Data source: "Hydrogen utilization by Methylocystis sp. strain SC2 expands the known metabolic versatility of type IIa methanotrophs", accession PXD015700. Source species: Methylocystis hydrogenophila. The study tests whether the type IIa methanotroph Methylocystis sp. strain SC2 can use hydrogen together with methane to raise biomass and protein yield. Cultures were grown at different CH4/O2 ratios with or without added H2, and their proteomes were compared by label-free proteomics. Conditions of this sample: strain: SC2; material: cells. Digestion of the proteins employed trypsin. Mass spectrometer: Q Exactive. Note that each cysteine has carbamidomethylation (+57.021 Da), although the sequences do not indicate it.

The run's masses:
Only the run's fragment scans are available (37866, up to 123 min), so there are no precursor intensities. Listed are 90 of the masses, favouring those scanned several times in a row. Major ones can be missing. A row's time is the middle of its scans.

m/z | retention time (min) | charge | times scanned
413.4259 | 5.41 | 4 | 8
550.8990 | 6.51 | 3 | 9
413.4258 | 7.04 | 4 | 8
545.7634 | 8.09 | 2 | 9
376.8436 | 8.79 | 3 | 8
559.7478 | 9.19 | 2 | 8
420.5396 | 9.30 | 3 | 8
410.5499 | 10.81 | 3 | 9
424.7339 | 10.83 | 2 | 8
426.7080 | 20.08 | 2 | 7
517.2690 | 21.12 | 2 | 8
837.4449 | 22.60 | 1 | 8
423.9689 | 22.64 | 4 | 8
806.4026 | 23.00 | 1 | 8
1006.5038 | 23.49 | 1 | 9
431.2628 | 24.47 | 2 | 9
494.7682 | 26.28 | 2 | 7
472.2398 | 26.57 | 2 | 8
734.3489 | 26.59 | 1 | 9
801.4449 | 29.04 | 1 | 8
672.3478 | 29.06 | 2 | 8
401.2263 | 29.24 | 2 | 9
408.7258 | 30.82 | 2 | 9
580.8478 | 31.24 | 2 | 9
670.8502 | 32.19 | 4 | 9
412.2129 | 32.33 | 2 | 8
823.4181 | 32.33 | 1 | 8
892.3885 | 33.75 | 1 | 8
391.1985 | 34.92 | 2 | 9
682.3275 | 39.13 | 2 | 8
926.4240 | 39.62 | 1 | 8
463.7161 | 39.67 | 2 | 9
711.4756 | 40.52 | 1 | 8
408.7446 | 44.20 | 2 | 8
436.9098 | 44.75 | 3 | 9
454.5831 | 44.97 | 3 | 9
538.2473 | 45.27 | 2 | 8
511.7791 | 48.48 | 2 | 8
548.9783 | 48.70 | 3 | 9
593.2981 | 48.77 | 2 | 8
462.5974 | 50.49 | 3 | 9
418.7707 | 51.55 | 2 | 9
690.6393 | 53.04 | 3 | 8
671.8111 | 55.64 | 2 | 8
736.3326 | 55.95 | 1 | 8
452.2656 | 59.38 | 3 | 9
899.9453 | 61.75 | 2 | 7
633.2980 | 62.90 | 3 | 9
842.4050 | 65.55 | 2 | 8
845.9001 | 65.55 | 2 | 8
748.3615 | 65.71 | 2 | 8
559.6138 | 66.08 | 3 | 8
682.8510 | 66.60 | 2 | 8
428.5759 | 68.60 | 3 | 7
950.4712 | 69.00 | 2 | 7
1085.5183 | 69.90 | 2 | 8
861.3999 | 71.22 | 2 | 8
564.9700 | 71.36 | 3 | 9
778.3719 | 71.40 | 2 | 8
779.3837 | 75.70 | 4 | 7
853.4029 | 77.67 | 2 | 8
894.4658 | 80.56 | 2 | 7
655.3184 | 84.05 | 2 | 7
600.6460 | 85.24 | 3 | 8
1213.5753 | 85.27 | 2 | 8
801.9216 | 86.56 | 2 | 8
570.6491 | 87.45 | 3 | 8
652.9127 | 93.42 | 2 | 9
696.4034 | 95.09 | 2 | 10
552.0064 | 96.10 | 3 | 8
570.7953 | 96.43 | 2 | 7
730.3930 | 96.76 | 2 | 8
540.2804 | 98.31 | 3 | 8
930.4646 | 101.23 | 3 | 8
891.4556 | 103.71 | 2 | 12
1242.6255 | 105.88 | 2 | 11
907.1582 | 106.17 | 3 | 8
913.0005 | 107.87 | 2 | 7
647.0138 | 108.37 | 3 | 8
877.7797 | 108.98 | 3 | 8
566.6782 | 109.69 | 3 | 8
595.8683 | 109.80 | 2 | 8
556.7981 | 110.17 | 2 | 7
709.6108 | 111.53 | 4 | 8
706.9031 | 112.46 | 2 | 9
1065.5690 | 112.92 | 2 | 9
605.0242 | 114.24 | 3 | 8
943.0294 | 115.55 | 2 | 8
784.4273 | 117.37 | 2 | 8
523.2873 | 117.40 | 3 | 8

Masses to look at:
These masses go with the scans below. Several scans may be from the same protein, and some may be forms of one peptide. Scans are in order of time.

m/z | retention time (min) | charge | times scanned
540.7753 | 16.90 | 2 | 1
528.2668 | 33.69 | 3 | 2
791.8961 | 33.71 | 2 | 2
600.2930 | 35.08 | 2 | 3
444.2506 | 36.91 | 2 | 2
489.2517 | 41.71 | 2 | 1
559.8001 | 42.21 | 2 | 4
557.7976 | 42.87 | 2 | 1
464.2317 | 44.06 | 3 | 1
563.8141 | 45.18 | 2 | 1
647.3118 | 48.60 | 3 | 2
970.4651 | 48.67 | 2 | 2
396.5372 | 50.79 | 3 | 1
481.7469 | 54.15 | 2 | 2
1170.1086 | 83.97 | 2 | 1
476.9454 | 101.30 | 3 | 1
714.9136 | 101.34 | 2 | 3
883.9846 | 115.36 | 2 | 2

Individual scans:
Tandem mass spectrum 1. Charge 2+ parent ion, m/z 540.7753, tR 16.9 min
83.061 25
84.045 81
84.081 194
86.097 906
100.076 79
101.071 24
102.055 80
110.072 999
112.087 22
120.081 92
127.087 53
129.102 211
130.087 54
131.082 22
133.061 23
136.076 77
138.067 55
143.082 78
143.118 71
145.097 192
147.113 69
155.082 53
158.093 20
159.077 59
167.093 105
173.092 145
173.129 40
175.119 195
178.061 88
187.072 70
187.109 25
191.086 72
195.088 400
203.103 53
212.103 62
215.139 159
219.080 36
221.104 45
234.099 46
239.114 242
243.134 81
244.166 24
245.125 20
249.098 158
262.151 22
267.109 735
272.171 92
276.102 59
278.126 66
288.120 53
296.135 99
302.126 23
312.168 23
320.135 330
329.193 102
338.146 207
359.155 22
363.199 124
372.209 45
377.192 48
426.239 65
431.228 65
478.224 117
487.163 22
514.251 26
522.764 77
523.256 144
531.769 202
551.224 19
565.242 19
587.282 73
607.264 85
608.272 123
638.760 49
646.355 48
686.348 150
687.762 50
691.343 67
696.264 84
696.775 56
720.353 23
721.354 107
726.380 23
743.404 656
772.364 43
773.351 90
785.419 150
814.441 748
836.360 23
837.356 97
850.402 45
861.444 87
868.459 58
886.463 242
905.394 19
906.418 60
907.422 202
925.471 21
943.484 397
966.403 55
Assignments: 84.045 -> imm(E-H2O) | 86.097 -> imm(L/I) | 102.055 -> imm(E) | 110.072 -> imm(H) | 112.087 -> imm(R-NH3) | 127.087 -> internal PG-CO | 145.097 -> internal AT-CO | 155.082 -> internal PG | 158.093 -> y_1-NH3 | 173.092 -> internal AT | 175.119 -> y_1 | 215.139 -> internal IE-CO | 239.114 -> a_2 | 243.134 -> internal IE | 249.098 -> b_2-H2O | 267.109 -> b_2 | 320.135 -> b_3-H2O | 329.193 -> y_3-H2O | 338.146 -> b_3 | 363.199 -> y_7-H2O++ | 372.209 -> y_7++ | 531.769 -> prec-H2O++ | 646.355 -> y_6 | 726.380 -> y_7-NH3 | 743.404 -> y_7 | 814.441 -> y_8 | 925.471 -> y_9-H2O | 943.484 -> y_9
Sequences that fit:
1) HEAPGIEATR	confident, 99%

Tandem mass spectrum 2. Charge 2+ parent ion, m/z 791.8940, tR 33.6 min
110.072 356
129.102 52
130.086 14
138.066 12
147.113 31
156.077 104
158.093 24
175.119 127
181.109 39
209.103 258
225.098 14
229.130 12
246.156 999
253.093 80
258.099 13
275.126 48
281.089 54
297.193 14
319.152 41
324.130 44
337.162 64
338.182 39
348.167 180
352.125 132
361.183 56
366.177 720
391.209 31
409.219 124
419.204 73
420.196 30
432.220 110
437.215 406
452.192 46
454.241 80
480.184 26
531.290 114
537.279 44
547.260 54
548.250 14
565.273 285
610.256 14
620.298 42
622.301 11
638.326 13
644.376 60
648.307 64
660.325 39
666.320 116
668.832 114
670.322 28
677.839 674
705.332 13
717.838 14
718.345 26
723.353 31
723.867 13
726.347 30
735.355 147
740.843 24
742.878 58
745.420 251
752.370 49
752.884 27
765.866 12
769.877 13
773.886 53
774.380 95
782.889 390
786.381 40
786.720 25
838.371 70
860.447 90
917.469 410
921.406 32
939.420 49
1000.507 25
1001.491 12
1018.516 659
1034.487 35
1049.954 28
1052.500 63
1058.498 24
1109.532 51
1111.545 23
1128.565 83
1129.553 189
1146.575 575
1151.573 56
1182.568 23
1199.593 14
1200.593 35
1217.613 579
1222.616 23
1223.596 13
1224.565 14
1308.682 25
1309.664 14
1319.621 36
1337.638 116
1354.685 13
Assignments: 110.072 -> imm(H) | 158.093 -> y_1-NH3 | 175.119 -> y_1 | 181.109 -> internal HA-CO | 209.103 -> internal HA | 225.098 -> internal DH-CO | 229.130 -> y_2-NH3 | 246.156 -> y_2 | 253.093 -> internal DH | 324.130 -> internal DHA | 337.162 -> internal HAQ | 338.182 -> a_3 | 348.167 -> b_3-H2O | 361.183 -> y_3 | 366.177 -> b_3 | 409.219 -> a_4 | 419.204 -> b_4-H2O | 432.220 -> y_4 | 437.215 -> b_4 | 452.192 -> internal DHAQ | 531.290 -> y_5 | 537.279 -> a_5 | 547.260 -> b_5-H2O | 548.250 -> b_5-NH3 | 565.273 -> b_5 | 638.326 -> a_6 | 644.376 -> y_6 | 648.307 -> b_6-H2O | 666.320 -> b_6 | 668.832 -> y_13-H2O++ | 677.839 -> y_13++ | 705.332 -> b_7-H2O | 726.347 -> y_14-H2O++ | 735.355 -> y_14++ | 745.420 -> y_7 | 782.889 -> prec-H2O++ | 838.371 -> b_8 | 860.447 -> y_8 | 917.469 -> y_9 | 921.406 -> b_9-H2O | 939.420 -> b_9 | 1000.507 -> y_10-H2O | 1001.491 -> y_10-NH3 | 1018.516 -> y_10 | 1034.487 -> b_10-H2O | 1052.500 -> b_10 | 1128.565 -> y_11-H2O | 1129.553 -> y_11-NH3 | 1146.575 -> y_11 | 1151.573 -> b_11 | 1199.593 -> y_12-H2O | 1200.593 -> y_12-NH3 | 1217.613 -> y_12 | 1222.616 -> b_12 | 1319.621 -> b_13-H2O | 1337.638 -> b_13
Sequences that fit:
1) LDHAQTGDTIVADAR	likely, 75%
2) LDHAQTGDTLVADAR	unlikely, 20%

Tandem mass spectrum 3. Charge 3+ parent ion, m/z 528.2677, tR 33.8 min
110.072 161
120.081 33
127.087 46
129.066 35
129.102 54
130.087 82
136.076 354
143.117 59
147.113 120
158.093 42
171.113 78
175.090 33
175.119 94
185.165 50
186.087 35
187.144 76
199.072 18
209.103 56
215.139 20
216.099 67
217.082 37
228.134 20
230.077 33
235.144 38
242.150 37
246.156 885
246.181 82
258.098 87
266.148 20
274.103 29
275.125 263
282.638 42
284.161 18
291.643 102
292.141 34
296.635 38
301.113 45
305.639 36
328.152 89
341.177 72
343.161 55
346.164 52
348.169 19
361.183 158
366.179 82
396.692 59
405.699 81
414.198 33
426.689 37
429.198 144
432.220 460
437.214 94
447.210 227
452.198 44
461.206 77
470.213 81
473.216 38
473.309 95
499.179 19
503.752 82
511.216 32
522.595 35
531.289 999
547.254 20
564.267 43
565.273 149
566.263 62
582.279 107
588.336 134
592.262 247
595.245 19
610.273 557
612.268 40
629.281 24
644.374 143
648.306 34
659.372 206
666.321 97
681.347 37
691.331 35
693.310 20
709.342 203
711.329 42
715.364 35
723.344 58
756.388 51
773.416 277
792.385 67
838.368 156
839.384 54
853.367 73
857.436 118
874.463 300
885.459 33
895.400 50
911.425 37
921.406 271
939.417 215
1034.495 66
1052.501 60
Assignments: 110.072 -> imm(H) | 143.117 -> internal VA-CO | 158.093 -> y_1-NH3 | 171.113 -> internal VA | 175.119 -> y_1 | 187.144 -> internal TI-CO | 199.072 -> internal DT-H2O | 209.103 -> internal HA | 215.139 -> internal TI | 217.082 -> internal DT | 246.156 -> y_2 | 266.148 -> y_5++ | 274.103 -> internal TGD | 348.169 -> b_3-H2O | 361.183 -> y_3 | 366.179 -> b_3 | 432.220 -> y_4 | 437.214 -> b_4 | 461.206 -> b_9-H2O++ | 470.213 -> b_9++ | 522.595 -> prec-NH3+++ | 531.289 -> y_5 | 565.273 -> b_5 | 644.374 -> y_6 | 648.306 -> b_6-H2O | 666.321 -> b_6 | 723.344 -> b_7 | 838.368 -> b_8 | 911.425 -> a_9 | 921.406 -> b_9-H2O | 939.417 -> b_9 | 1034.495 -> b_10-H2O | 1052.501 -> b_10
Sequences that fit:
1) LDHAQTGDTIVADAR	likely, 75%
2) LDHAQTGDTLVADAR	unlikely, 20%

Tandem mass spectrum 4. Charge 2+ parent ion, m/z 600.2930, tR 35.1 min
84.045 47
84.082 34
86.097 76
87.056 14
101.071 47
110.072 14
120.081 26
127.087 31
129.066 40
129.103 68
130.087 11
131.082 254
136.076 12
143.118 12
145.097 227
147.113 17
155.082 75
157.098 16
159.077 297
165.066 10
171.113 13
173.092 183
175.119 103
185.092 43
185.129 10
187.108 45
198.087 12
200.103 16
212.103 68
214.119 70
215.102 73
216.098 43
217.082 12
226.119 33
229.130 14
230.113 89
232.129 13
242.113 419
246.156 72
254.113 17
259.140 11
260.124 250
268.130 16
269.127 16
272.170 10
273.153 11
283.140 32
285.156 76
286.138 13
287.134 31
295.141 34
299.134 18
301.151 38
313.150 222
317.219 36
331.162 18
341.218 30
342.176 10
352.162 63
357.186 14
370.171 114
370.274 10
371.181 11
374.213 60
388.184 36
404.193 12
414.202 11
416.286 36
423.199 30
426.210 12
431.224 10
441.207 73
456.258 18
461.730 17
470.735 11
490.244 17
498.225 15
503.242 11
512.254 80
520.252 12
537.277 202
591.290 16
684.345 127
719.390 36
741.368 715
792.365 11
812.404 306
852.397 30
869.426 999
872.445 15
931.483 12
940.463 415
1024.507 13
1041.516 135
Assignments: 84.045 -> imm(Q-NH3) | 101.071 -> imm(Q) | 120.081 -> imm(F) | 129.066 -> internal AG | 131.082 -> a_2 | 136.076 -> imm(Y) | 145.097 -> internal AT-CO | 155.082 -> internal AT-H2O | 159.077 -> b_2 | 173.092 -> internal AT | 175.119 -> y_1 | 200.103 -> internal QA | 212.103 -> internal TAG-H2O | 229.130 -> y_2-NH3 | 230.113 -> internal TAG | 232.129 -> a_3 | 242.113 -> b_3-H2O | 246.156 -> y_2 | 260.124 -> b_3 | 301.151 -> internal ATAG | 313.150 -> b_4-H2O | 331.162 -> b_4 | 357.186 -> y_3-NH3 | 370.171 -> b_5-H2O | 374.213 -> y_3 | 388.184 -> b_5 | 441.207 -> b_6-H2O | 470.735 -> y_9++ | 498.225 -> b_7-H2O | 512.254 -> y_10-H2O++ | 520.252 -> y_4-NH3 | 537.277 -> y_4 | 591.290 -> prec-H2O++ | 684.345 -> y_5 | 741.368 -> y_6 | 812.404 -> y_7 | 852.397 -> y_8-NH3 | 869.426 -> y_8 | 940.463 -> y_9 | 1041.516 -> y_10
Sequences that fit:
1) SATAGAGFYQAR	confident, 99%

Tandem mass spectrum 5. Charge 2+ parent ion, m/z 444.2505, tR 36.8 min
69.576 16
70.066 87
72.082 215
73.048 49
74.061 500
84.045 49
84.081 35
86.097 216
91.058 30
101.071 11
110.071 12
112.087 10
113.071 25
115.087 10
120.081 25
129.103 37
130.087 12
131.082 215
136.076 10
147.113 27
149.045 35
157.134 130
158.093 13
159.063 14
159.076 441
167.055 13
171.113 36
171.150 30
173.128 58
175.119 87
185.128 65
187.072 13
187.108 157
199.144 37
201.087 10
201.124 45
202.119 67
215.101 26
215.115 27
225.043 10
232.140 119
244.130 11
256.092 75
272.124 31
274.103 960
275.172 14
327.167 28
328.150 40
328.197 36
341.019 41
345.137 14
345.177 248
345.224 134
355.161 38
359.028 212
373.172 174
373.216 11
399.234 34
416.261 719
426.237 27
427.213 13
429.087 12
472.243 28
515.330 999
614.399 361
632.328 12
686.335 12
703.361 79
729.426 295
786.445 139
Assignments: 72.082 -> imm(V) | 74.061 -> a_1 | 86.097 -> imm(L/I) | 112.087 -> imm(R-NH3) | 131.082 -> a_2 | 157.134 -> internal AL-CO | 158.093 -> y_1-NH3 | 159.076 -> b_2 | 171.113 -> internal VA | 171.150 -> internal VV-CO | 175.119 -> y_1 | 185.128 -> internal AL | 187.108 -> internal DV-CO | 199.144 -> internal VV | 215.101 -> internal DV | 215.115 -> y_2-NH3 | 232.140 -> y_2 | 256.092 -> b_3-H2O | 272.124 -> internal GDV | 274.103 -> b_3 | 328.197 -> y_3-NH3 | 345.177 -> a_4 | 345.224 -> y_3 | 355.161 -> b_4-H2O | 373.172 -> b_4 | 399.234 -> y_4-NH3 | 416.261 -> y_4 | 472.243 -> b_5 | 515.330 -> y_5 | 614.399 -> y_6 | 729.426 -> y_7 | 786.445 -> y_8
Sequences that fit:
1) TGDVVALGR	confident, 99%

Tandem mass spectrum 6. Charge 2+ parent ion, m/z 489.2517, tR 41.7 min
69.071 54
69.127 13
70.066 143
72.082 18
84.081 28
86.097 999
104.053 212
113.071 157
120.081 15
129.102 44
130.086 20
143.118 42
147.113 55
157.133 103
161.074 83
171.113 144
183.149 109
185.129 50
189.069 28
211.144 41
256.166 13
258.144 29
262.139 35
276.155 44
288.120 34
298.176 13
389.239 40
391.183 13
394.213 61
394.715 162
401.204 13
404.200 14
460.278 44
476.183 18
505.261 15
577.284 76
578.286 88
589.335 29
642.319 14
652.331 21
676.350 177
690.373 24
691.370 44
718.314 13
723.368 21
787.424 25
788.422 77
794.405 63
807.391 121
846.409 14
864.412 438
Assignments: 84.081 -> imm(K-NH3) | 86.097 -> imm(L/I) | 104.053 -> imm(M) | 129.102 -> y_1-H2O | 130.086 -> y_1-NH3 | 143.118 -> a_2 | 147.113 -> y_1 | 161.074 -> internal GM-CO | 171.113 -> b_2 | 189.069 -> internal GM | 258.144 -> y_2-H2O | 276.155 -> y_2 | 288.120 -> internal SEA | 389.239 -> y_3 | 401.204 -> internal SEAL | 404.200 -> y_7++ | 460.278 -> y_4 | 676.350 -> y_6 | 807.391 -> y_7 | 846.409 -> y_8-H2O | 864.412 -> y_8
Sequences that fit:
1) IGMSEALEK	confident, 99%
Looks chimeric with: AIAAFSEAAK, 2+, precursor 489.77. Ions: 185.129 -> b_2 | 256.166 -> b_3 | 505.261 -> y_5 | 652.331 -> y_6 | 723.368 -> y_7 | 794.405 -> y_8

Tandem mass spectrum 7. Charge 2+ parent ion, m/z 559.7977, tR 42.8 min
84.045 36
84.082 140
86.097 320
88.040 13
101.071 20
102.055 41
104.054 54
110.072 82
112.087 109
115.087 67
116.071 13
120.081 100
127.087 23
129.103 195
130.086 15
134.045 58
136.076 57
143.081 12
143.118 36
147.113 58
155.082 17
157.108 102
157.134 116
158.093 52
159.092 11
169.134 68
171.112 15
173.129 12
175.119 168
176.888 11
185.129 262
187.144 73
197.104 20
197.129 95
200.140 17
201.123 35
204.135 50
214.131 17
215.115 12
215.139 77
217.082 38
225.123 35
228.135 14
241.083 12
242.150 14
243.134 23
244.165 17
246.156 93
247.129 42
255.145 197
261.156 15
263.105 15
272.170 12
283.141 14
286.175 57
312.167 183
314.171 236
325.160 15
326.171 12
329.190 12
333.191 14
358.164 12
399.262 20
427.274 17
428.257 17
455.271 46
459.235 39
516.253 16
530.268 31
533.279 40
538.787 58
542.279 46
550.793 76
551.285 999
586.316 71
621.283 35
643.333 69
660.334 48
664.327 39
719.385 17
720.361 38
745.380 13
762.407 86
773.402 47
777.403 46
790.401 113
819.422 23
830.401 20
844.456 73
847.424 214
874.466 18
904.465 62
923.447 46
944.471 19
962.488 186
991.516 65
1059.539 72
Assignments: 84.045 -> imm(Q-NH3) | 86.097 -> imm(L/I) | 101.071 -> imm(Q) | 104.054 -> imm(M) | 112.087 -> imm(R-NH3) | 120.081 -> imm(F) | 127.087 -> internal GP-CO | 155.082 -> internal GP | 157.108 -> y_1-H2O | 158.093 -> y_1-NH3 | 175.119 -> y_1 | 197.104 -> b_2-NH3 | 214.131 -> b_2 | 242.150 -> internal QI | 255.145 -> y_2-NH3 | 272.170 -> y_2 | 312.167 -> y_3-NH3 | 325.160 -> b_3-NH3 | 329.190 -> y_3 | 427.274 -> a_4 | 455.271 -> b_4 | 459.235 -> y_4-NH3 | 516.253 -> y_5-NH3 | 533.279 -> y_5 | 550.793 -> prec-H2O++ | 551.285 -> prec-NH3++ | 586.316 -> b_5 | 643.333 -> b_6 | 664.327 -> y_6 | 762.407 -> a_7 | 777.403 -> y_7 | 790.401 -> b_7 | 819.422 -> a_8 | 830.401 -> b_8-NH3 | 847.424 -> b_8 | 944.471 -> b_9 | 962.488 -> y_9
Sequences that fit:
1) RGQIMGFGPR	confident, 99%

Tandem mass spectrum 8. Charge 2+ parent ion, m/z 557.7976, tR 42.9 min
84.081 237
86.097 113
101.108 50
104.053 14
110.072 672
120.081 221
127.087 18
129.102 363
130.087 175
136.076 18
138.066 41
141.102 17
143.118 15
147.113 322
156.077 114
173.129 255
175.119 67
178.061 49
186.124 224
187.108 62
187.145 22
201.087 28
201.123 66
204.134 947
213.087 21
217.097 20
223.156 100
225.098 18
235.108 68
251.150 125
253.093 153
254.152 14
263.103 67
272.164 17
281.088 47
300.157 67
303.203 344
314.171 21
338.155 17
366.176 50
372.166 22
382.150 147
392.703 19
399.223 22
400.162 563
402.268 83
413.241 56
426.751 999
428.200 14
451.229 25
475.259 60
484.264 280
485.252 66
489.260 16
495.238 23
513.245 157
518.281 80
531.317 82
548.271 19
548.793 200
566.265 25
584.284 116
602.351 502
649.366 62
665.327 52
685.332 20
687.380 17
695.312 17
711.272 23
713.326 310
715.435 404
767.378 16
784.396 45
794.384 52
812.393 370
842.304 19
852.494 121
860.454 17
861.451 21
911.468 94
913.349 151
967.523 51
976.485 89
Assignments: 84.081 -> imm(K-NH3) | 86.097 -> imm(L/I) | 101.108 -> imm(K) | 110.072 -> imm(H) | 120.081 -> imm(F) | 129.102 -> y_1-H2O | 130.087 -> y_1-NH3 | 147.113 -> y_1 | 186.124 -> y_2-H2O | 187.108 -> y_2-NH3 | 201.087 -> internal AE | 204.134 -> y_2 | 223.156 -> internal HL-CO | 225.098 -> internal DH-CO | 235.108 -> a_2 | 251.150 -> internal HL | 253.093 -> internal DH | 263.103 -> b_2 | 300.157 -> internal AEV | 303.203 -> y_3 | 314.171 -> internal LAE | 366.176 -> internal DHL | 372.166 -> a_3 | 382.150 -> b_3-H2O | 399.223 -> internal AEVV | 400.162 -> b_3 | 402.268 -> y_4 | 413.241 -> internal LAEV | 426.751 -> y_8++ | 451.229 -> internal HLAE | 475.259 -> y_9-H2O++ | 484.264 -> y_9++ | 485.252 -> a_4 | 495.238 -> b_4-H2O | 513.245 -> b_4 | 531.317 -> y_5 | 548.793 -> prec-H2O++ | 584.284 -> b_5 | 602.351 -> y_6 | 685.332 -> a_6 | 695.312 -> b_6-H2O | 713.326 -> b_6 | 715.435 -> y_7 | 784.396 -> a_7 | 794.384 -> b_7-H2O | 812.393 -> b_7 | 852.494 -> y_8 | 911.468 -> b_8 | 967.523 -> y_9
Sequences that fit:
1) FDHLAEVVGK	confident, 99%

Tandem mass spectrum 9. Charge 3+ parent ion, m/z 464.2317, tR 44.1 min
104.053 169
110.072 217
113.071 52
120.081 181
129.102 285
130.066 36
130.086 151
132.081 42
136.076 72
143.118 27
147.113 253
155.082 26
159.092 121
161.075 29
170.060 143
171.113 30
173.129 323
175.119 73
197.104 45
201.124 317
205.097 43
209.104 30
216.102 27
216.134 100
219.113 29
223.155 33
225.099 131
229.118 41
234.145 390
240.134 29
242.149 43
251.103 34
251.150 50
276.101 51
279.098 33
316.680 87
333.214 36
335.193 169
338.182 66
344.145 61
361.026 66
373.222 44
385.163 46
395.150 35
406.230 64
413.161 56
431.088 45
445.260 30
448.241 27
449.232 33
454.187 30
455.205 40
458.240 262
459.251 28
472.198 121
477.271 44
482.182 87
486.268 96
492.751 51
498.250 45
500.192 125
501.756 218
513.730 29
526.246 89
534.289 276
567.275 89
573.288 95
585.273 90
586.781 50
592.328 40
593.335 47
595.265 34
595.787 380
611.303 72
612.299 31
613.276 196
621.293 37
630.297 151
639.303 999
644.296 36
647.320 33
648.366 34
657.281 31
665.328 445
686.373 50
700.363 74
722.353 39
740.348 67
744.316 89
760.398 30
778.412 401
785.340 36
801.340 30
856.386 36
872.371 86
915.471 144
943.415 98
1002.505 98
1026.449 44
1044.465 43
Assignments: 104.053 -> imm(M) | 110.072 -> imm(H) | 129.102 -> y_1-H2O | 130.086 -> y_1-NH3 | 147.113 -> y_1 | 173.129 -> a_2 | 197.104 -> internal SH-CO | 201.124 -> b_2 | 216.134 -> y_2-H2O | 223.155 -> internal HL-CO | 225.099 -> internal SH | 234.145 -> y_2 | 240.134 -> b_3-H2O | 251.150 -> internal HL | 276.101 -> internal SGM | 335.193 -> y_3 | 338.182 -> internal SHL | 406.230 -> y_4 | 413.161 -> internal GMSH | 449.232 -> y_9-H2O++ | 458.240 -> y_9++ | 477.271 -> y_5 | 492.751 -> y_10-H2O++ | 501.756 -> y_10++ | 534.289 -> y_6 | 567.275 -> y_11++ | 586.781 -> y_12-H2O++ | 595.265 -> b_6-H2O | 595.787 -> y_12++ | 613.276 -> b_6 | 630.297 -> y_13-H2O++ | 639.303 -> y_13++ | 647.320 -> y_7-H2O | 665.328 -> y_7 | 760.398 -> y_8-H2O | 778.412 -> y_8 | 915.471 -> y_9 | 1002.505 -> y_10
Sequences that fit:
1) ISGMSHLMGAATSK	confident, 99%

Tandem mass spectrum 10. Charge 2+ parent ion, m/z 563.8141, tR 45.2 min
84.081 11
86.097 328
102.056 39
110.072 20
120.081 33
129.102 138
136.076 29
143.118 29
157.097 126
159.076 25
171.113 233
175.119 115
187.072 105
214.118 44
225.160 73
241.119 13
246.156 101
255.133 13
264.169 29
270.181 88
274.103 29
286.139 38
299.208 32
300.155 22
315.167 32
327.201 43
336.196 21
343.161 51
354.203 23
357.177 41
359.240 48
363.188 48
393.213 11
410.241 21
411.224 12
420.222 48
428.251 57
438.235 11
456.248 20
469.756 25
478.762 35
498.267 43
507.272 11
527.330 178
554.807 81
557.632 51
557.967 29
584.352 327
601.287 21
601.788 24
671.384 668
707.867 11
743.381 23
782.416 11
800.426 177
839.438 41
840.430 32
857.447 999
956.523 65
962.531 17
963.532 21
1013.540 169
Assignments: 86.097 -> imm(L/I) | 102.056 -> imm(E) | 129.102 -> internal GV-CO | 143.118 -> a_2 | 157.097 -> internal GV | 159.076 -> internal GE-CO | 171.113 -> b_2 | 175.119 -> y_1 | 187.072 -> internal GE | 214.118 -> internal GVG | 246.156 -> y_2 | 270.181 -> b_3 | 274.103 -> internal GES | 286.139 -> internal VGE | 299.208 -> a_4 | 327.201 -> b_4 | 336.196 -> y_7++ | 343.161 -> internal GVGE | 359.240 -> y_3 | 420.222 -> y_9-H2O++ | 428.251 -> a_5 | 438.235 -> b_5-H2O | 456.248 -> b_5 | 469.756 -> y_10-H2O++ | 478.762 -> y_10++ | 498.267 -> y_11-H2O++ | 507.272 -> y_11++ | 527.330 -> y_5 | 554.807 -> prec-H2O++ | 584.352 -> y_6 | 671.384 -> y_7 | 782.416 -> y_8-H2O | 800.426 -> y_8 | 839.438 -> y_9-H2O | 857.447 -> y_9 | 956.523 -> y_10 | 1013.540 -> y_11
Sequences that fit:
1) LGVGESGPALAR	confident, 99%

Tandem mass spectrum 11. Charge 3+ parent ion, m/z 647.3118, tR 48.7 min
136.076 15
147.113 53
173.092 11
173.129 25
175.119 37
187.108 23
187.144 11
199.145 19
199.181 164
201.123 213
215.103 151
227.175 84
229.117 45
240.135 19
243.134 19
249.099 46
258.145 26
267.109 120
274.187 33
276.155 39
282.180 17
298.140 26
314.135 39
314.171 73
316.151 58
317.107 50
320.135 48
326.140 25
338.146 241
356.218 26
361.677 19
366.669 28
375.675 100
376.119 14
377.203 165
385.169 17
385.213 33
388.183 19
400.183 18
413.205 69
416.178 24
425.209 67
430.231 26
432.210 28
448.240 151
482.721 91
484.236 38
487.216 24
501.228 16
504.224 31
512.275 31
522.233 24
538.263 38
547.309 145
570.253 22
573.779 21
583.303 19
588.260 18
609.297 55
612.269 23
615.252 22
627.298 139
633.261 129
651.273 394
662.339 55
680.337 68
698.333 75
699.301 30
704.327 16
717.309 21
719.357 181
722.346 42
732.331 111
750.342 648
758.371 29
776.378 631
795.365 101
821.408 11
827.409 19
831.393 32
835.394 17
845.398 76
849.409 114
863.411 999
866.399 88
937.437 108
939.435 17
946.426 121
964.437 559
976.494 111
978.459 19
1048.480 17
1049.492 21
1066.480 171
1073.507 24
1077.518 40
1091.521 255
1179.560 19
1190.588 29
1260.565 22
Assignments: 147.113 -> y_1 | 173.092 -> internal AT | 173.129 -> internal IS-CO | 187.108 -> internal VD-CO | 199.145 -> internal VV | 201.123 -> internal IS | 215.103 -> internal VD | 229.117 -> internal EV | 249.099 -> b_2-H2O | 258.145 -> y_2-H2O | 267.109 -> b_2 | 276.155 -> y_2 | 298.140 -> internal SEV-H2O | 314.135 -> internal PSE | 314.171 -> internal VVD | 316.151 -> internal SEV | 317.107 -> internal SGGD | 320.135 -> b_3-H2O | 326.140 -> b_6++ | 338.146 -> b_3 | 366.669 -> b_7-H2O++ | 375.675 -> b_7++ | 377.203 -> y_3 | 385.169 -> internal APSE | 413.205 -> internal PSEV | 425.209 -> b_8++ | 430.231 -> y_4-H2O | 432.210 -> y_9++ | 448.240 -> y_4 | 482.721 -> b_9++ | 504.224 -> b_5-H2O | 512.275 -> internal PSEVV | 522.233 -> b_5 | 547.309 -> y_5 | 573.779 -> b_11-H2O++ | 627.298 -> internal PSEVVD | 633.261 -> b_6-H2O | 651.273 -> b_6 | 662.339 -> y_6 | 719.357 -> y_7 | 722.346 -> a_7 | 732.331 -> b_7-H2O | 750.342 -> b_7 | 758.371 -> y_8-H2O | 776.378 -> y_8 | 831.393 -> b_8-H2O | 845.398 -> y_9-H2O | 849.409 -> b_8 | 863.411 -> y_9 | 946.426 -> b_9-H2O | 964.437 -> b_9 | 976.494 -> y_10 | 1073.507 -> y_11-H2O | 1077.518 -> b_10 | 1091.521 -> y_11 | 1190.588 -> y_12
Sequences that fit:
1) EHAPSEVVDISGGDVATEK	confident, 99%
Looks chimeric with: LLEAADAAYAER, 2+, precursor 646.83. Ions: 175.119 -> y_1 | 227.175 -> b_2 | 356.218 -> b_3 | 538.263 -> y_4 | 609.297 -> y_5 | 680.337 -> y_6 | 795.365 -> y_7 | 866.399 -> y_8 | 937.437 -> y_9 | 1066.480 -> y_10 | 1179.560 -> y_11

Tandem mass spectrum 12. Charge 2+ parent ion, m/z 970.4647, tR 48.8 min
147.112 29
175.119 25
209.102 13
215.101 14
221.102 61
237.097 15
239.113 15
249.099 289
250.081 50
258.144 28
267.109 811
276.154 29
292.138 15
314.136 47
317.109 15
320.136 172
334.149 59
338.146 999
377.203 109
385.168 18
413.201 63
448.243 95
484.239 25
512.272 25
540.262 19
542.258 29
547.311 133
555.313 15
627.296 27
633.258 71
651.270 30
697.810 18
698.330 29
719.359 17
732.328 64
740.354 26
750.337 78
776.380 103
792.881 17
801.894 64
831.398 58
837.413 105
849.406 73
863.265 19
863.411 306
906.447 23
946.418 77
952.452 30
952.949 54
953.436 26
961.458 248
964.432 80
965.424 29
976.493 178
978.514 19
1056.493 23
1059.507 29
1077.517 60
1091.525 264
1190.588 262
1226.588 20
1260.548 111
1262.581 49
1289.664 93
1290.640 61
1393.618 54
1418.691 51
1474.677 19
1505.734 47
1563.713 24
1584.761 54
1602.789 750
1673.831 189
The same neutral mass as scan 11, in a different charge state and at about the same time. The peaks in common include scan 11's y_4, y_5, y_7, y_8, y_9, y_10, y_11 and y_12.
Assignments: 147.112 -> y_1 | 209.102 -> internal HA | 215.101 -> internal VD | 239.113 -> a_2 | 249.099 -> b_2-H2O | 258.144 -> y_2-H2O | 267.109 -> b_2 | 276.154 -> y_2 | 314.136 -> internal PSE | 317.109 -> internal SGGD | 320.136 -> b_3-H2O | 338.146 -> b_3 | 377.203 -> y_3 | 385.168 -> internal APSE | 413.201 -> internal PSEV | 448.243 -> y_4 | 512.272 -> internal PSEVV | 547.311 -> y_5 | 627.296 -> internal PSEVVD | 633.258 -> b_6-H2O | 651.270 -> b_6 | 719.359 -> y_7 | 732.328 -> b_7-H2O | 750.337 -> b_7 | 776.380 -> y_8 | 792.881 -> y_16-H2O++ | 801.894 -> y_16++ | 831.398 -> b_8-H2O | 837.413 -> y_17++ | 849.406 -> b_8 | 863.411 -> y_9 | 946.418 -> b_9-H2O | 961.458 -> prec-H2O++ | 964.432 -> b_9 | 976.493 -> y_10 | 1059.507 -> b_10-H2O | 1077.517 -> b_10 | 1091.525 -> y_11 | 1190.588 -> y_12 | 1289.664 -> y_13 | 1393.618 -> b_14 | 1418.691 -> y_14 | 1474.677 -> b_15-H2O | 1505.734 -> y_15 | 1563.713 -> b_16 | 1584.761 -> y_16-H2O | 1602.789 -> y_16 | 1673.831 -> y_17
Sequences that fit:
1) EHAPSEVVDISGGDVATEK	confident, 99%

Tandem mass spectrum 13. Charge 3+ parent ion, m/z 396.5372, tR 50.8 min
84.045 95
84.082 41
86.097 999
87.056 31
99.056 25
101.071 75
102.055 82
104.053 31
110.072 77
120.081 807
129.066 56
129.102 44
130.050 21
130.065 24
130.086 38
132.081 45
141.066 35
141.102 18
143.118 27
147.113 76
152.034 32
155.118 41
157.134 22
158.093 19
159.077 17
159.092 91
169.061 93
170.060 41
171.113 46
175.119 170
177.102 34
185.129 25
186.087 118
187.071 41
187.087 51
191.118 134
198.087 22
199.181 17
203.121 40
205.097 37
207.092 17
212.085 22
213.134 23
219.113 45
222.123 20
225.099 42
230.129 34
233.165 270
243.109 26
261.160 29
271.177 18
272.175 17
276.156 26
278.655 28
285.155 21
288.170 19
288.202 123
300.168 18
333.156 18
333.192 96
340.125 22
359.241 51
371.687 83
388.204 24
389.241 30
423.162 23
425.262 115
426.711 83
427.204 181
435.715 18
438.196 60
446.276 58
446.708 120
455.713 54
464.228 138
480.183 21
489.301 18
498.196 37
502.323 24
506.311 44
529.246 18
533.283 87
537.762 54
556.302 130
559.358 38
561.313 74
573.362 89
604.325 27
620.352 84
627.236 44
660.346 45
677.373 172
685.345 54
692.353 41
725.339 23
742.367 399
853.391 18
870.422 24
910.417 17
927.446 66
Assignments: 84.045 -> imm(E-H2O) | 86.097 -> imm(L/I) | 101.071 -> imm(Q) | 102.055 -> imm(E) | 104.053 -> imm(M) | 110.072 -> imm(H) | 120.081 -> imm(F) | 158.093 -> y_1-NH3 | 159.077 -> internal GE-CO | 169.061 -> internal GE-H2O | 175.119 -> y_1 | 177.102 -> internal FG-CO | 186.087 -> internal GQ | 187.071 -> internal GE | 205.097 -> internal FG | 213.134 -> y_3++ | 233.165 -> a_2 | 243.109 -> internal GQG | 261.160 -> b_2 | 271.177 -> y_2-NH3 | 278.655 -> y_4++ | 288.202 -> y_2 | 300.168 -> b_3-H2O | 333.156 -> internal FGQ | 371.687 -> y_6++ | 425.262 -> y_3 | 426.711 -> y_7-H2O++ | 427.204 -> y_7-NH3++ | 435.715 -> y_7++ | 455.713 -> y_8-NH3++ | 464.228 -> y_8++ | 529.246 -> y_9-NH3++ | 537.762 -> y_9++ | 556.302 -> y_4 | 685.345 -> y_5 | 725.339 -> y_6-NH3 | 742.367 -> y_6 | 853.391 -> y_7-NH3 | 870.422 -> y_7 | 910.417 -> y_8-NH3 | 927.446 -> y_8
Sequences that fit:
1) LFGQGEMHLR	confident, 99%

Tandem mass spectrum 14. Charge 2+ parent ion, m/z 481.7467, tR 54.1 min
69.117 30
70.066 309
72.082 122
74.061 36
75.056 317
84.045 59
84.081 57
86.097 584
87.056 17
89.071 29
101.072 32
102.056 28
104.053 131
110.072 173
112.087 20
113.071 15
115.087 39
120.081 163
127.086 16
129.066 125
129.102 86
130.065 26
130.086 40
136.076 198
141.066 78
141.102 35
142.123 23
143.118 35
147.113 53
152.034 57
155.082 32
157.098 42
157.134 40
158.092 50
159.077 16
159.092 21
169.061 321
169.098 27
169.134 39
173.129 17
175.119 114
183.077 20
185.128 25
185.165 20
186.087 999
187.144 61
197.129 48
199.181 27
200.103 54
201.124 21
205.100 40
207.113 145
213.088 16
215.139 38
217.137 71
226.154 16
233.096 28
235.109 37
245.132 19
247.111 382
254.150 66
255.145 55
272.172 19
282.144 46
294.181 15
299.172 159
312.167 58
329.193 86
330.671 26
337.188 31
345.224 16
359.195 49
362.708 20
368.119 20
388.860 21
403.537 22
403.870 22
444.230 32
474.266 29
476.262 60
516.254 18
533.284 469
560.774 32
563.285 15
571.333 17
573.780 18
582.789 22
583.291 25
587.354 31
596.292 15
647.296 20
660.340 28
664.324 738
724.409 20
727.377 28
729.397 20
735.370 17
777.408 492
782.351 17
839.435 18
Against scan 7, this peptide measures about 156.10 Da lighter. Recurring here: that scan's y_1, y_2, y_3, y_5, y_6 and y_7. Moved by the same mass: scan 7's b_4 to 299.172 (b_3 here).
Assignments: 70.066 -> imm(P) | 84.045 -> imm(Q-NH3) | 86.097 -> imm(L/I) | 101.072 -> imm(Q) | 104.053 -> imm(M) | 112.087 -> imm(R-NH3) | 120.081 -> imm(F) | 127.086 -> internal GP-CO | 155.082 -> internal GP | 158.092 -> a_2 | 169.061 -> b_2-NH3 | 175.119 -> y_1 | 186.087 -> b_2 | 217.137 -> internal IM-CO | 245.132 -> internal IM | 255.145 -> y_2-NH3 | 272.172 -> y_2 | 282.144 -> b_3-NH3 | 299.172 -> b_3 | 312.167 -> y_3-NH3 | 329.193 -> y_3 | 476.262 -> y_4 | 516.254 -> y_5-NH3 | 533.284 -> y_5 | 647.296 -> y_6-NH3 | 664.324 -> y_6 | 777.408 -> y_7
Sequences that fit:
1) GQIMGFGPR	confident, 99%

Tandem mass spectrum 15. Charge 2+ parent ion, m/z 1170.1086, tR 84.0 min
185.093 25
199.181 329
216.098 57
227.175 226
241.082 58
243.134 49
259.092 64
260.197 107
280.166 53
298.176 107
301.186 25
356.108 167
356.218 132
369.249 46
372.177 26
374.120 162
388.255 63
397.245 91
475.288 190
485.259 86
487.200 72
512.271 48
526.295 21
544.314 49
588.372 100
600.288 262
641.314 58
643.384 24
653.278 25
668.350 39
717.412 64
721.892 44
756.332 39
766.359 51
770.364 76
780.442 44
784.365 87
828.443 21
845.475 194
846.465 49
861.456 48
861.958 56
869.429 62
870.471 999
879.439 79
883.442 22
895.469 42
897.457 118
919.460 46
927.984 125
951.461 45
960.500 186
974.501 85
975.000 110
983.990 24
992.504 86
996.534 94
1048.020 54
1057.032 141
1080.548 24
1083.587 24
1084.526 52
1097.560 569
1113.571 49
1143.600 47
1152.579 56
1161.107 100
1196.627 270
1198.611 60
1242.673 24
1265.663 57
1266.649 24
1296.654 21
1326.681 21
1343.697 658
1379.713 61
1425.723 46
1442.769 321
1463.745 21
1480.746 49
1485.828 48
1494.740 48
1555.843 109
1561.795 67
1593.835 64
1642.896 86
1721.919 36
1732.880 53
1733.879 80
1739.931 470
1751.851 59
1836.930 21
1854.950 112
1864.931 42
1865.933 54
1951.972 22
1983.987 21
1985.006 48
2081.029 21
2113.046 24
Assignments: 185.093 -> internal PS | 199.181 -> a_2 | 216.098 -> internal SQ | 227.175 -> b_2 | 241.082 -> internal EE-H2O | 243.134 -> internal IE | 259.092 -> internal EE | 260.197 -> y_2 | 280.166 -> internal PSL-H2O | 298.176 -> internal PSL | 356.108 -> internal EED-H2O | 356.218 -> b_3 | 372.177 -> internal IEE | 374.120 -> internal EED | 388.255 -> y_3 | 397.245 -> internal PSLV | 475.288 -> y_4 | 485.259 -> b_4 | 487.200 -> internal IEED | 544.314 -> internal PSLVF | 588.372 -> y_5 | 600.288 -> b_5 | 643.384 -> internal PSLVFV | 717.412 -> y_6 | 721.892 -> y_12++ | 766.359 -> b_7-H2O | 784.365 -> b_7 | 828.443 -> y_7-NH3 | 845.475 -> y_7 | 861.456 -> y_15-H2O++ | 861.958 -> y_15-NH3++ | 870.471 -> y_15++ | 879.439 -> b_8-H2O | 897.457 -> b_8 | 927.984 -> y_16++ | 960.500 -> y_8 | 983.990 -> y_17-NH3++ | 992.504 -> y_17++ | 996.534 -> b_9 | 1048.020 -> y_18-H2O++ | 1057.032 -> y_18++ | 1097.560 -> y_9 | 1113.571 -> y_19++ | 1143.600 -> b_10 | 1161.107 -> prec-H2O++ | 1196.627 -> y_10 | 1242.673 -> b_11 | 1326.681 -> y_11-NH3 | 1343.697 -> y_11 | 1379.713 -> b_12 | 1425.723 -> y_12-NH3 | 1442.769 -> y_12 | 1494.740 -> b_13 | 1555.843 -> y_13 | 1642.896 -> y_14 | 1721.919 -> y_15-H2O | 1739.931 -> y_15 | 1751.851 -> b_15 | 1836.930 -> a_16 | 1854.950 -> y_16 | 1864.931 -> b_16 | 1865.933 -> b_16 isotope | 1951.972 -> b_17 | 1983.987 -> y_17 | 1985.006 -> y_17 isotope | 2113.046 -> y_18
Sequences that fit:
1) LIEEDPSLVFVHDQELSQIK	confident, 99%

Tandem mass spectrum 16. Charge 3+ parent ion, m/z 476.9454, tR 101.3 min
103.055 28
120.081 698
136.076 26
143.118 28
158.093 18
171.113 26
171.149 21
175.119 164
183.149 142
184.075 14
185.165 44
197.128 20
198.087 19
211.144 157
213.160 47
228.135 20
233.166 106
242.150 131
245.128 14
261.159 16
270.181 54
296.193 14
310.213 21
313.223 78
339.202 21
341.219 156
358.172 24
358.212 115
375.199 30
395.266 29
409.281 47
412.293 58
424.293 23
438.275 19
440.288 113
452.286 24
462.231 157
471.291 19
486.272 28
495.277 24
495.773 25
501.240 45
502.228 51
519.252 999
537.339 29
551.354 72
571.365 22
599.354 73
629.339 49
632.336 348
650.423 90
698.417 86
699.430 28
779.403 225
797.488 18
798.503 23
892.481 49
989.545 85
Assignments: 120.081 -> imm(F) | 143.118 -> internal GL-CO | 158.093 -> y_1-NH3 | 171.113 -> internal GL | 175.119 -> y_1 | 183.149 -> internal PL-CO | 185.165 -> internal LV-CO | 197.128 -> internal VP | 211.144 -> internal PL | 213.160 -> internal LV | 233.166 -> internal LF-CO | 242.150 -> b_3 | 261.159 -> internal LF | 270.181 -> internal GLV | 310.213 -> internal VPL | 313.223 -> a_4 | 341.219 -> b_4 | 358.172 -> y_3-NH3 | 358.212 -> internal PLF | 375.199 -> y_3 | 409.281 -> internal LVVP | 412.293 -> a_5 | 440.288 -> b_5 | 462.231 -> y_4 | 486.272 -> y_9-H2O++ | 495.277 -> y_9++ | 501.240 -> y_5-H2O | 502.228 -> y_5-NH3 | 519.252 -> y_5 | 537.339 -> b_6 | 632.336 -> y_6 | 650.423 -> b_7 | 779.403 -> y_7 | 797.488 -> b_8 | 892.481 -> y_8 | 989.545 -> y_9
Sequences that fit:
1) AGLVVPLFIGSAER	confident, 99%

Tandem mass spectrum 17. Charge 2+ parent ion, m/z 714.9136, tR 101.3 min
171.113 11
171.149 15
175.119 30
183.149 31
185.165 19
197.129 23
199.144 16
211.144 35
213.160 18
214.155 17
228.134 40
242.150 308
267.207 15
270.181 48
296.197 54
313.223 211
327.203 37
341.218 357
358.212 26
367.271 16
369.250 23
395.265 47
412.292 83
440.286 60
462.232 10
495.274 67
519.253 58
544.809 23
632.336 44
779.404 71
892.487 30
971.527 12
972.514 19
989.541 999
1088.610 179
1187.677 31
Same neutral mass as scan 16, in a different charge state and at about the same time. The peaks in common include scan 16's y_1, y_4, y_5, y_6, y_7, y_8, y_9 and y_9++.
Assignments: 171.113 -> internal GL | 171.149 -> internal VV-CO | 175.119 -> y_1 | 183.149 -> internal PL-CO | 185.165 -> internal LV-CO | 197.129 -> internal VP | 199.144 -> internal VV | 211.144 -> internal PL | 213.160 -> internal LV | 214.155 -> a_3 | 242.150 -> b_3 | 270.181 -> internal GLV | 296.197 -> internal VVP | 313.223 -> a_4 | 341.218 -> b_4 | 358.212 -> internal PLF | 369.250 -> internal GLVV | 412.292 -> a_5 | 440.286 -> b_5 | 462.232 -> y_4 | 495.274 -> y_9++ | 519.253 -> y_5 | 544.809 -> y_10++ | 632.336 -> y_6 | 779.404 -> y_7 | 892.487 -> y_8 | 971.527 -> y_9-H2O | 972.514 -> y_9-NH3 | 989.541 -> y_9 | 1088.610 -> y_10 | 1187.677 -> y_11
Sequences that fit:
1) AGLVVPLFIGSAER	confident, 99%

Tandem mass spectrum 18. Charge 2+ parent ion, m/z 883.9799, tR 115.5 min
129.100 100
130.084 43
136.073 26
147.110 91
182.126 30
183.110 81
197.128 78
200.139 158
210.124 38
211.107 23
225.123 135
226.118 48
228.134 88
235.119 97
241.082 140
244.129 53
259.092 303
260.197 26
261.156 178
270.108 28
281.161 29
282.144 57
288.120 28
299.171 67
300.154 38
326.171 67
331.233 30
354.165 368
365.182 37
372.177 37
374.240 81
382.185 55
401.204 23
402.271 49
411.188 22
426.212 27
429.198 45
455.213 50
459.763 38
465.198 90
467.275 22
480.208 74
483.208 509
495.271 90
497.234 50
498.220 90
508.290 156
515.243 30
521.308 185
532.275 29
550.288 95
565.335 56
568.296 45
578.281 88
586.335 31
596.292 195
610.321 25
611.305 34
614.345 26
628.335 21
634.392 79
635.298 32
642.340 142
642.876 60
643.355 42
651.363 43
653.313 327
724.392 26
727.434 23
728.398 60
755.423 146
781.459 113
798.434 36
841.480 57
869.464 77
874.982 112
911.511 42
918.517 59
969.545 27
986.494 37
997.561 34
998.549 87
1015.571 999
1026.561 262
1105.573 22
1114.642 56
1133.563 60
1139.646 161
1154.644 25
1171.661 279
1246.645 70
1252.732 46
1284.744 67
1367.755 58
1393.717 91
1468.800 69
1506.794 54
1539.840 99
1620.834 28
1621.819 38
Assignments: 130.084 -> y_1-NH3 | 147.110 -> y_1 | 197.128 -> a_2 | 225.123 -> b_2 | 235.119 -> internal PH | 241.082 -> internal EE-H2O | 244.129 -> y_2-NH3 | 259.092 -> internal EE | 261.156 -> y_2 | 282.144 -> internal ELG-H2O | 300.154 -> internal ELG | 326.171 -> a_3 | 354.165 -> b_3 | 372.177 -> internal LEE | 374.240 -> y_3 | 382.185 -> internal PHF | 429.198 -> internal EELG | 455.213 -> a_4 | 459.763 -> y_7++ | 465.198 -> b_4-H2O | 483.208 -> b_4 | 495.271 -> internal PHFI | 508.290 -> y_8++ | 521.308 -> y_4 | 568.296 -> a_5 | 578.281 -> b_5-H2O | 586.335 -> y_10++ | 596.292 -> b_5 | 634.392 -> y_5 | 635.298 -> b_6-H2O | 642.340 -> internal PHFIF | 642.876 -> y_11++ | 653.313 -> b_6 | 755.423 -> internal PHFIFL | 781.459 -> y_6 | 918.517 -> y_7 | 986.494 -> b_9 | 998.549 -> y_8-NH3 | 1015.571 -> y_8 | 1105.573 -> a_10 | 1114.642 -> y_9 | 1133.563 -> b_10 | 1154.644 -> y_10-NH3 | 1171.661 -> y_10 | 1246.645 -> b_11 | 1284.744 -> y_11 | 1393.717 -> b_12 | 1506.794 -> b_13 | 1620.834 -> b_14
Sequences that fit:
1) (pyro)-QLEELGVPHFIFLNK	confident, 99%
Looks chimeric with: QVATDILGQLYYAALK, 2+, precursor 883.99. Ions: 228.134 -> b_2 | 260.197 -> y_2 | 299.171 -> b_3 | 331.233 -> y_3 | 402.271 -> y_4 | 515.243 -> b_5 | 565.335 -> y_5 | 728.398 -> y_6 | 798.434 -> b_8 | 841.480 -> y_7 | 969.545 -> y_8 | 1026.561 -> y_9 | 1139.646 -> y_10 | 1252.732 -> y_11 | 1367.755 -> y_12 | 1468.800 -> y_13 | 1539.840 -> y_14

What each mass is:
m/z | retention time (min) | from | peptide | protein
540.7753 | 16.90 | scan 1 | HEAPGIEATR | Elongation factor G (A0A3G8M1I0)
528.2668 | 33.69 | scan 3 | LDHAQTGDTIVADAR (I or L uncertain) | Elongation factor G (A0A3G8M1I0)
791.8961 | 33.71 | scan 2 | LDHAQTGDTIVADAR (I or L uncertain) | Elongation factor G (A0A3G8M1I0)
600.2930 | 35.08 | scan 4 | SATAGAGFYQAR | Elongation factor G (A0A3G8M1I0)
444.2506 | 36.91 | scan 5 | TGDVVALGR | Elongation factor G (A0A3G8M1I0)
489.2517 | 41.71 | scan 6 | IGMSEALEK | Elongation factor G (A0A3G8M1I0)
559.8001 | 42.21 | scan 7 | RGQIMGFGPR | Elongation factor G (A0A3G8M1I0)
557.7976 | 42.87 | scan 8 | FDHLAEVVGK | Elongation factor G (A0A3G8M1I0)
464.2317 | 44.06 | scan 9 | ISGMSHLMGAATSK | Elongation factor G (A0A3G8M1I0)
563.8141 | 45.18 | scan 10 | LGVGESGPALAR | Elongation factor G (A0A3G8M1I0)
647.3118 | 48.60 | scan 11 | EHAPSEVVDISGGDVATEK | Elongation factor G (A0A3G8M1I0)
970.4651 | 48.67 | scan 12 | EHAPSEVVDISGGDVATEK | Elongation factor G (A0A3G8M1I0)
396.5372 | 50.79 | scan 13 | LFGQGEMHLR | Elongation factor G (A0A3G8M1I0)
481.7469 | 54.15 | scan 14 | GQIMGFGPR | Elongation factor G (A0A3G8M1I0)
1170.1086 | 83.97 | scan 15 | LIEEDPSLVFVHDQELSQIK | Elongation factor G (A0A3G8M1I0)
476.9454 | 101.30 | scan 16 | AGLVVPLFIGSAER | Elongation factor G (A0A3G8M1I0)
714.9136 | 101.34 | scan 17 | AGLVVPLFIGSAER | Elongation factor G (A0A3G8M1I0)
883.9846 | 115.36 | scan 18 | (pyro)-QLEELGVPHFIFLNK | Elongation factor G (A0A3G8M1I0)

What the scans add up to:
- Scans 1, 2, 3, 4, 5, 6, 7, 8, 9, 10, 11, 12, 13, 14, 15, 16, 17 and 18: 15 peptides of Elongation factor G (EHO51_02970, A0A3G8M1I0, Methylocystis rosea). These scans cover residues 135-149, 201-219, 261-274, 287-296, 299-310, 348-361, 367-390, 430-459, 586-594, 626-635 and 662-683 of its 699 residues.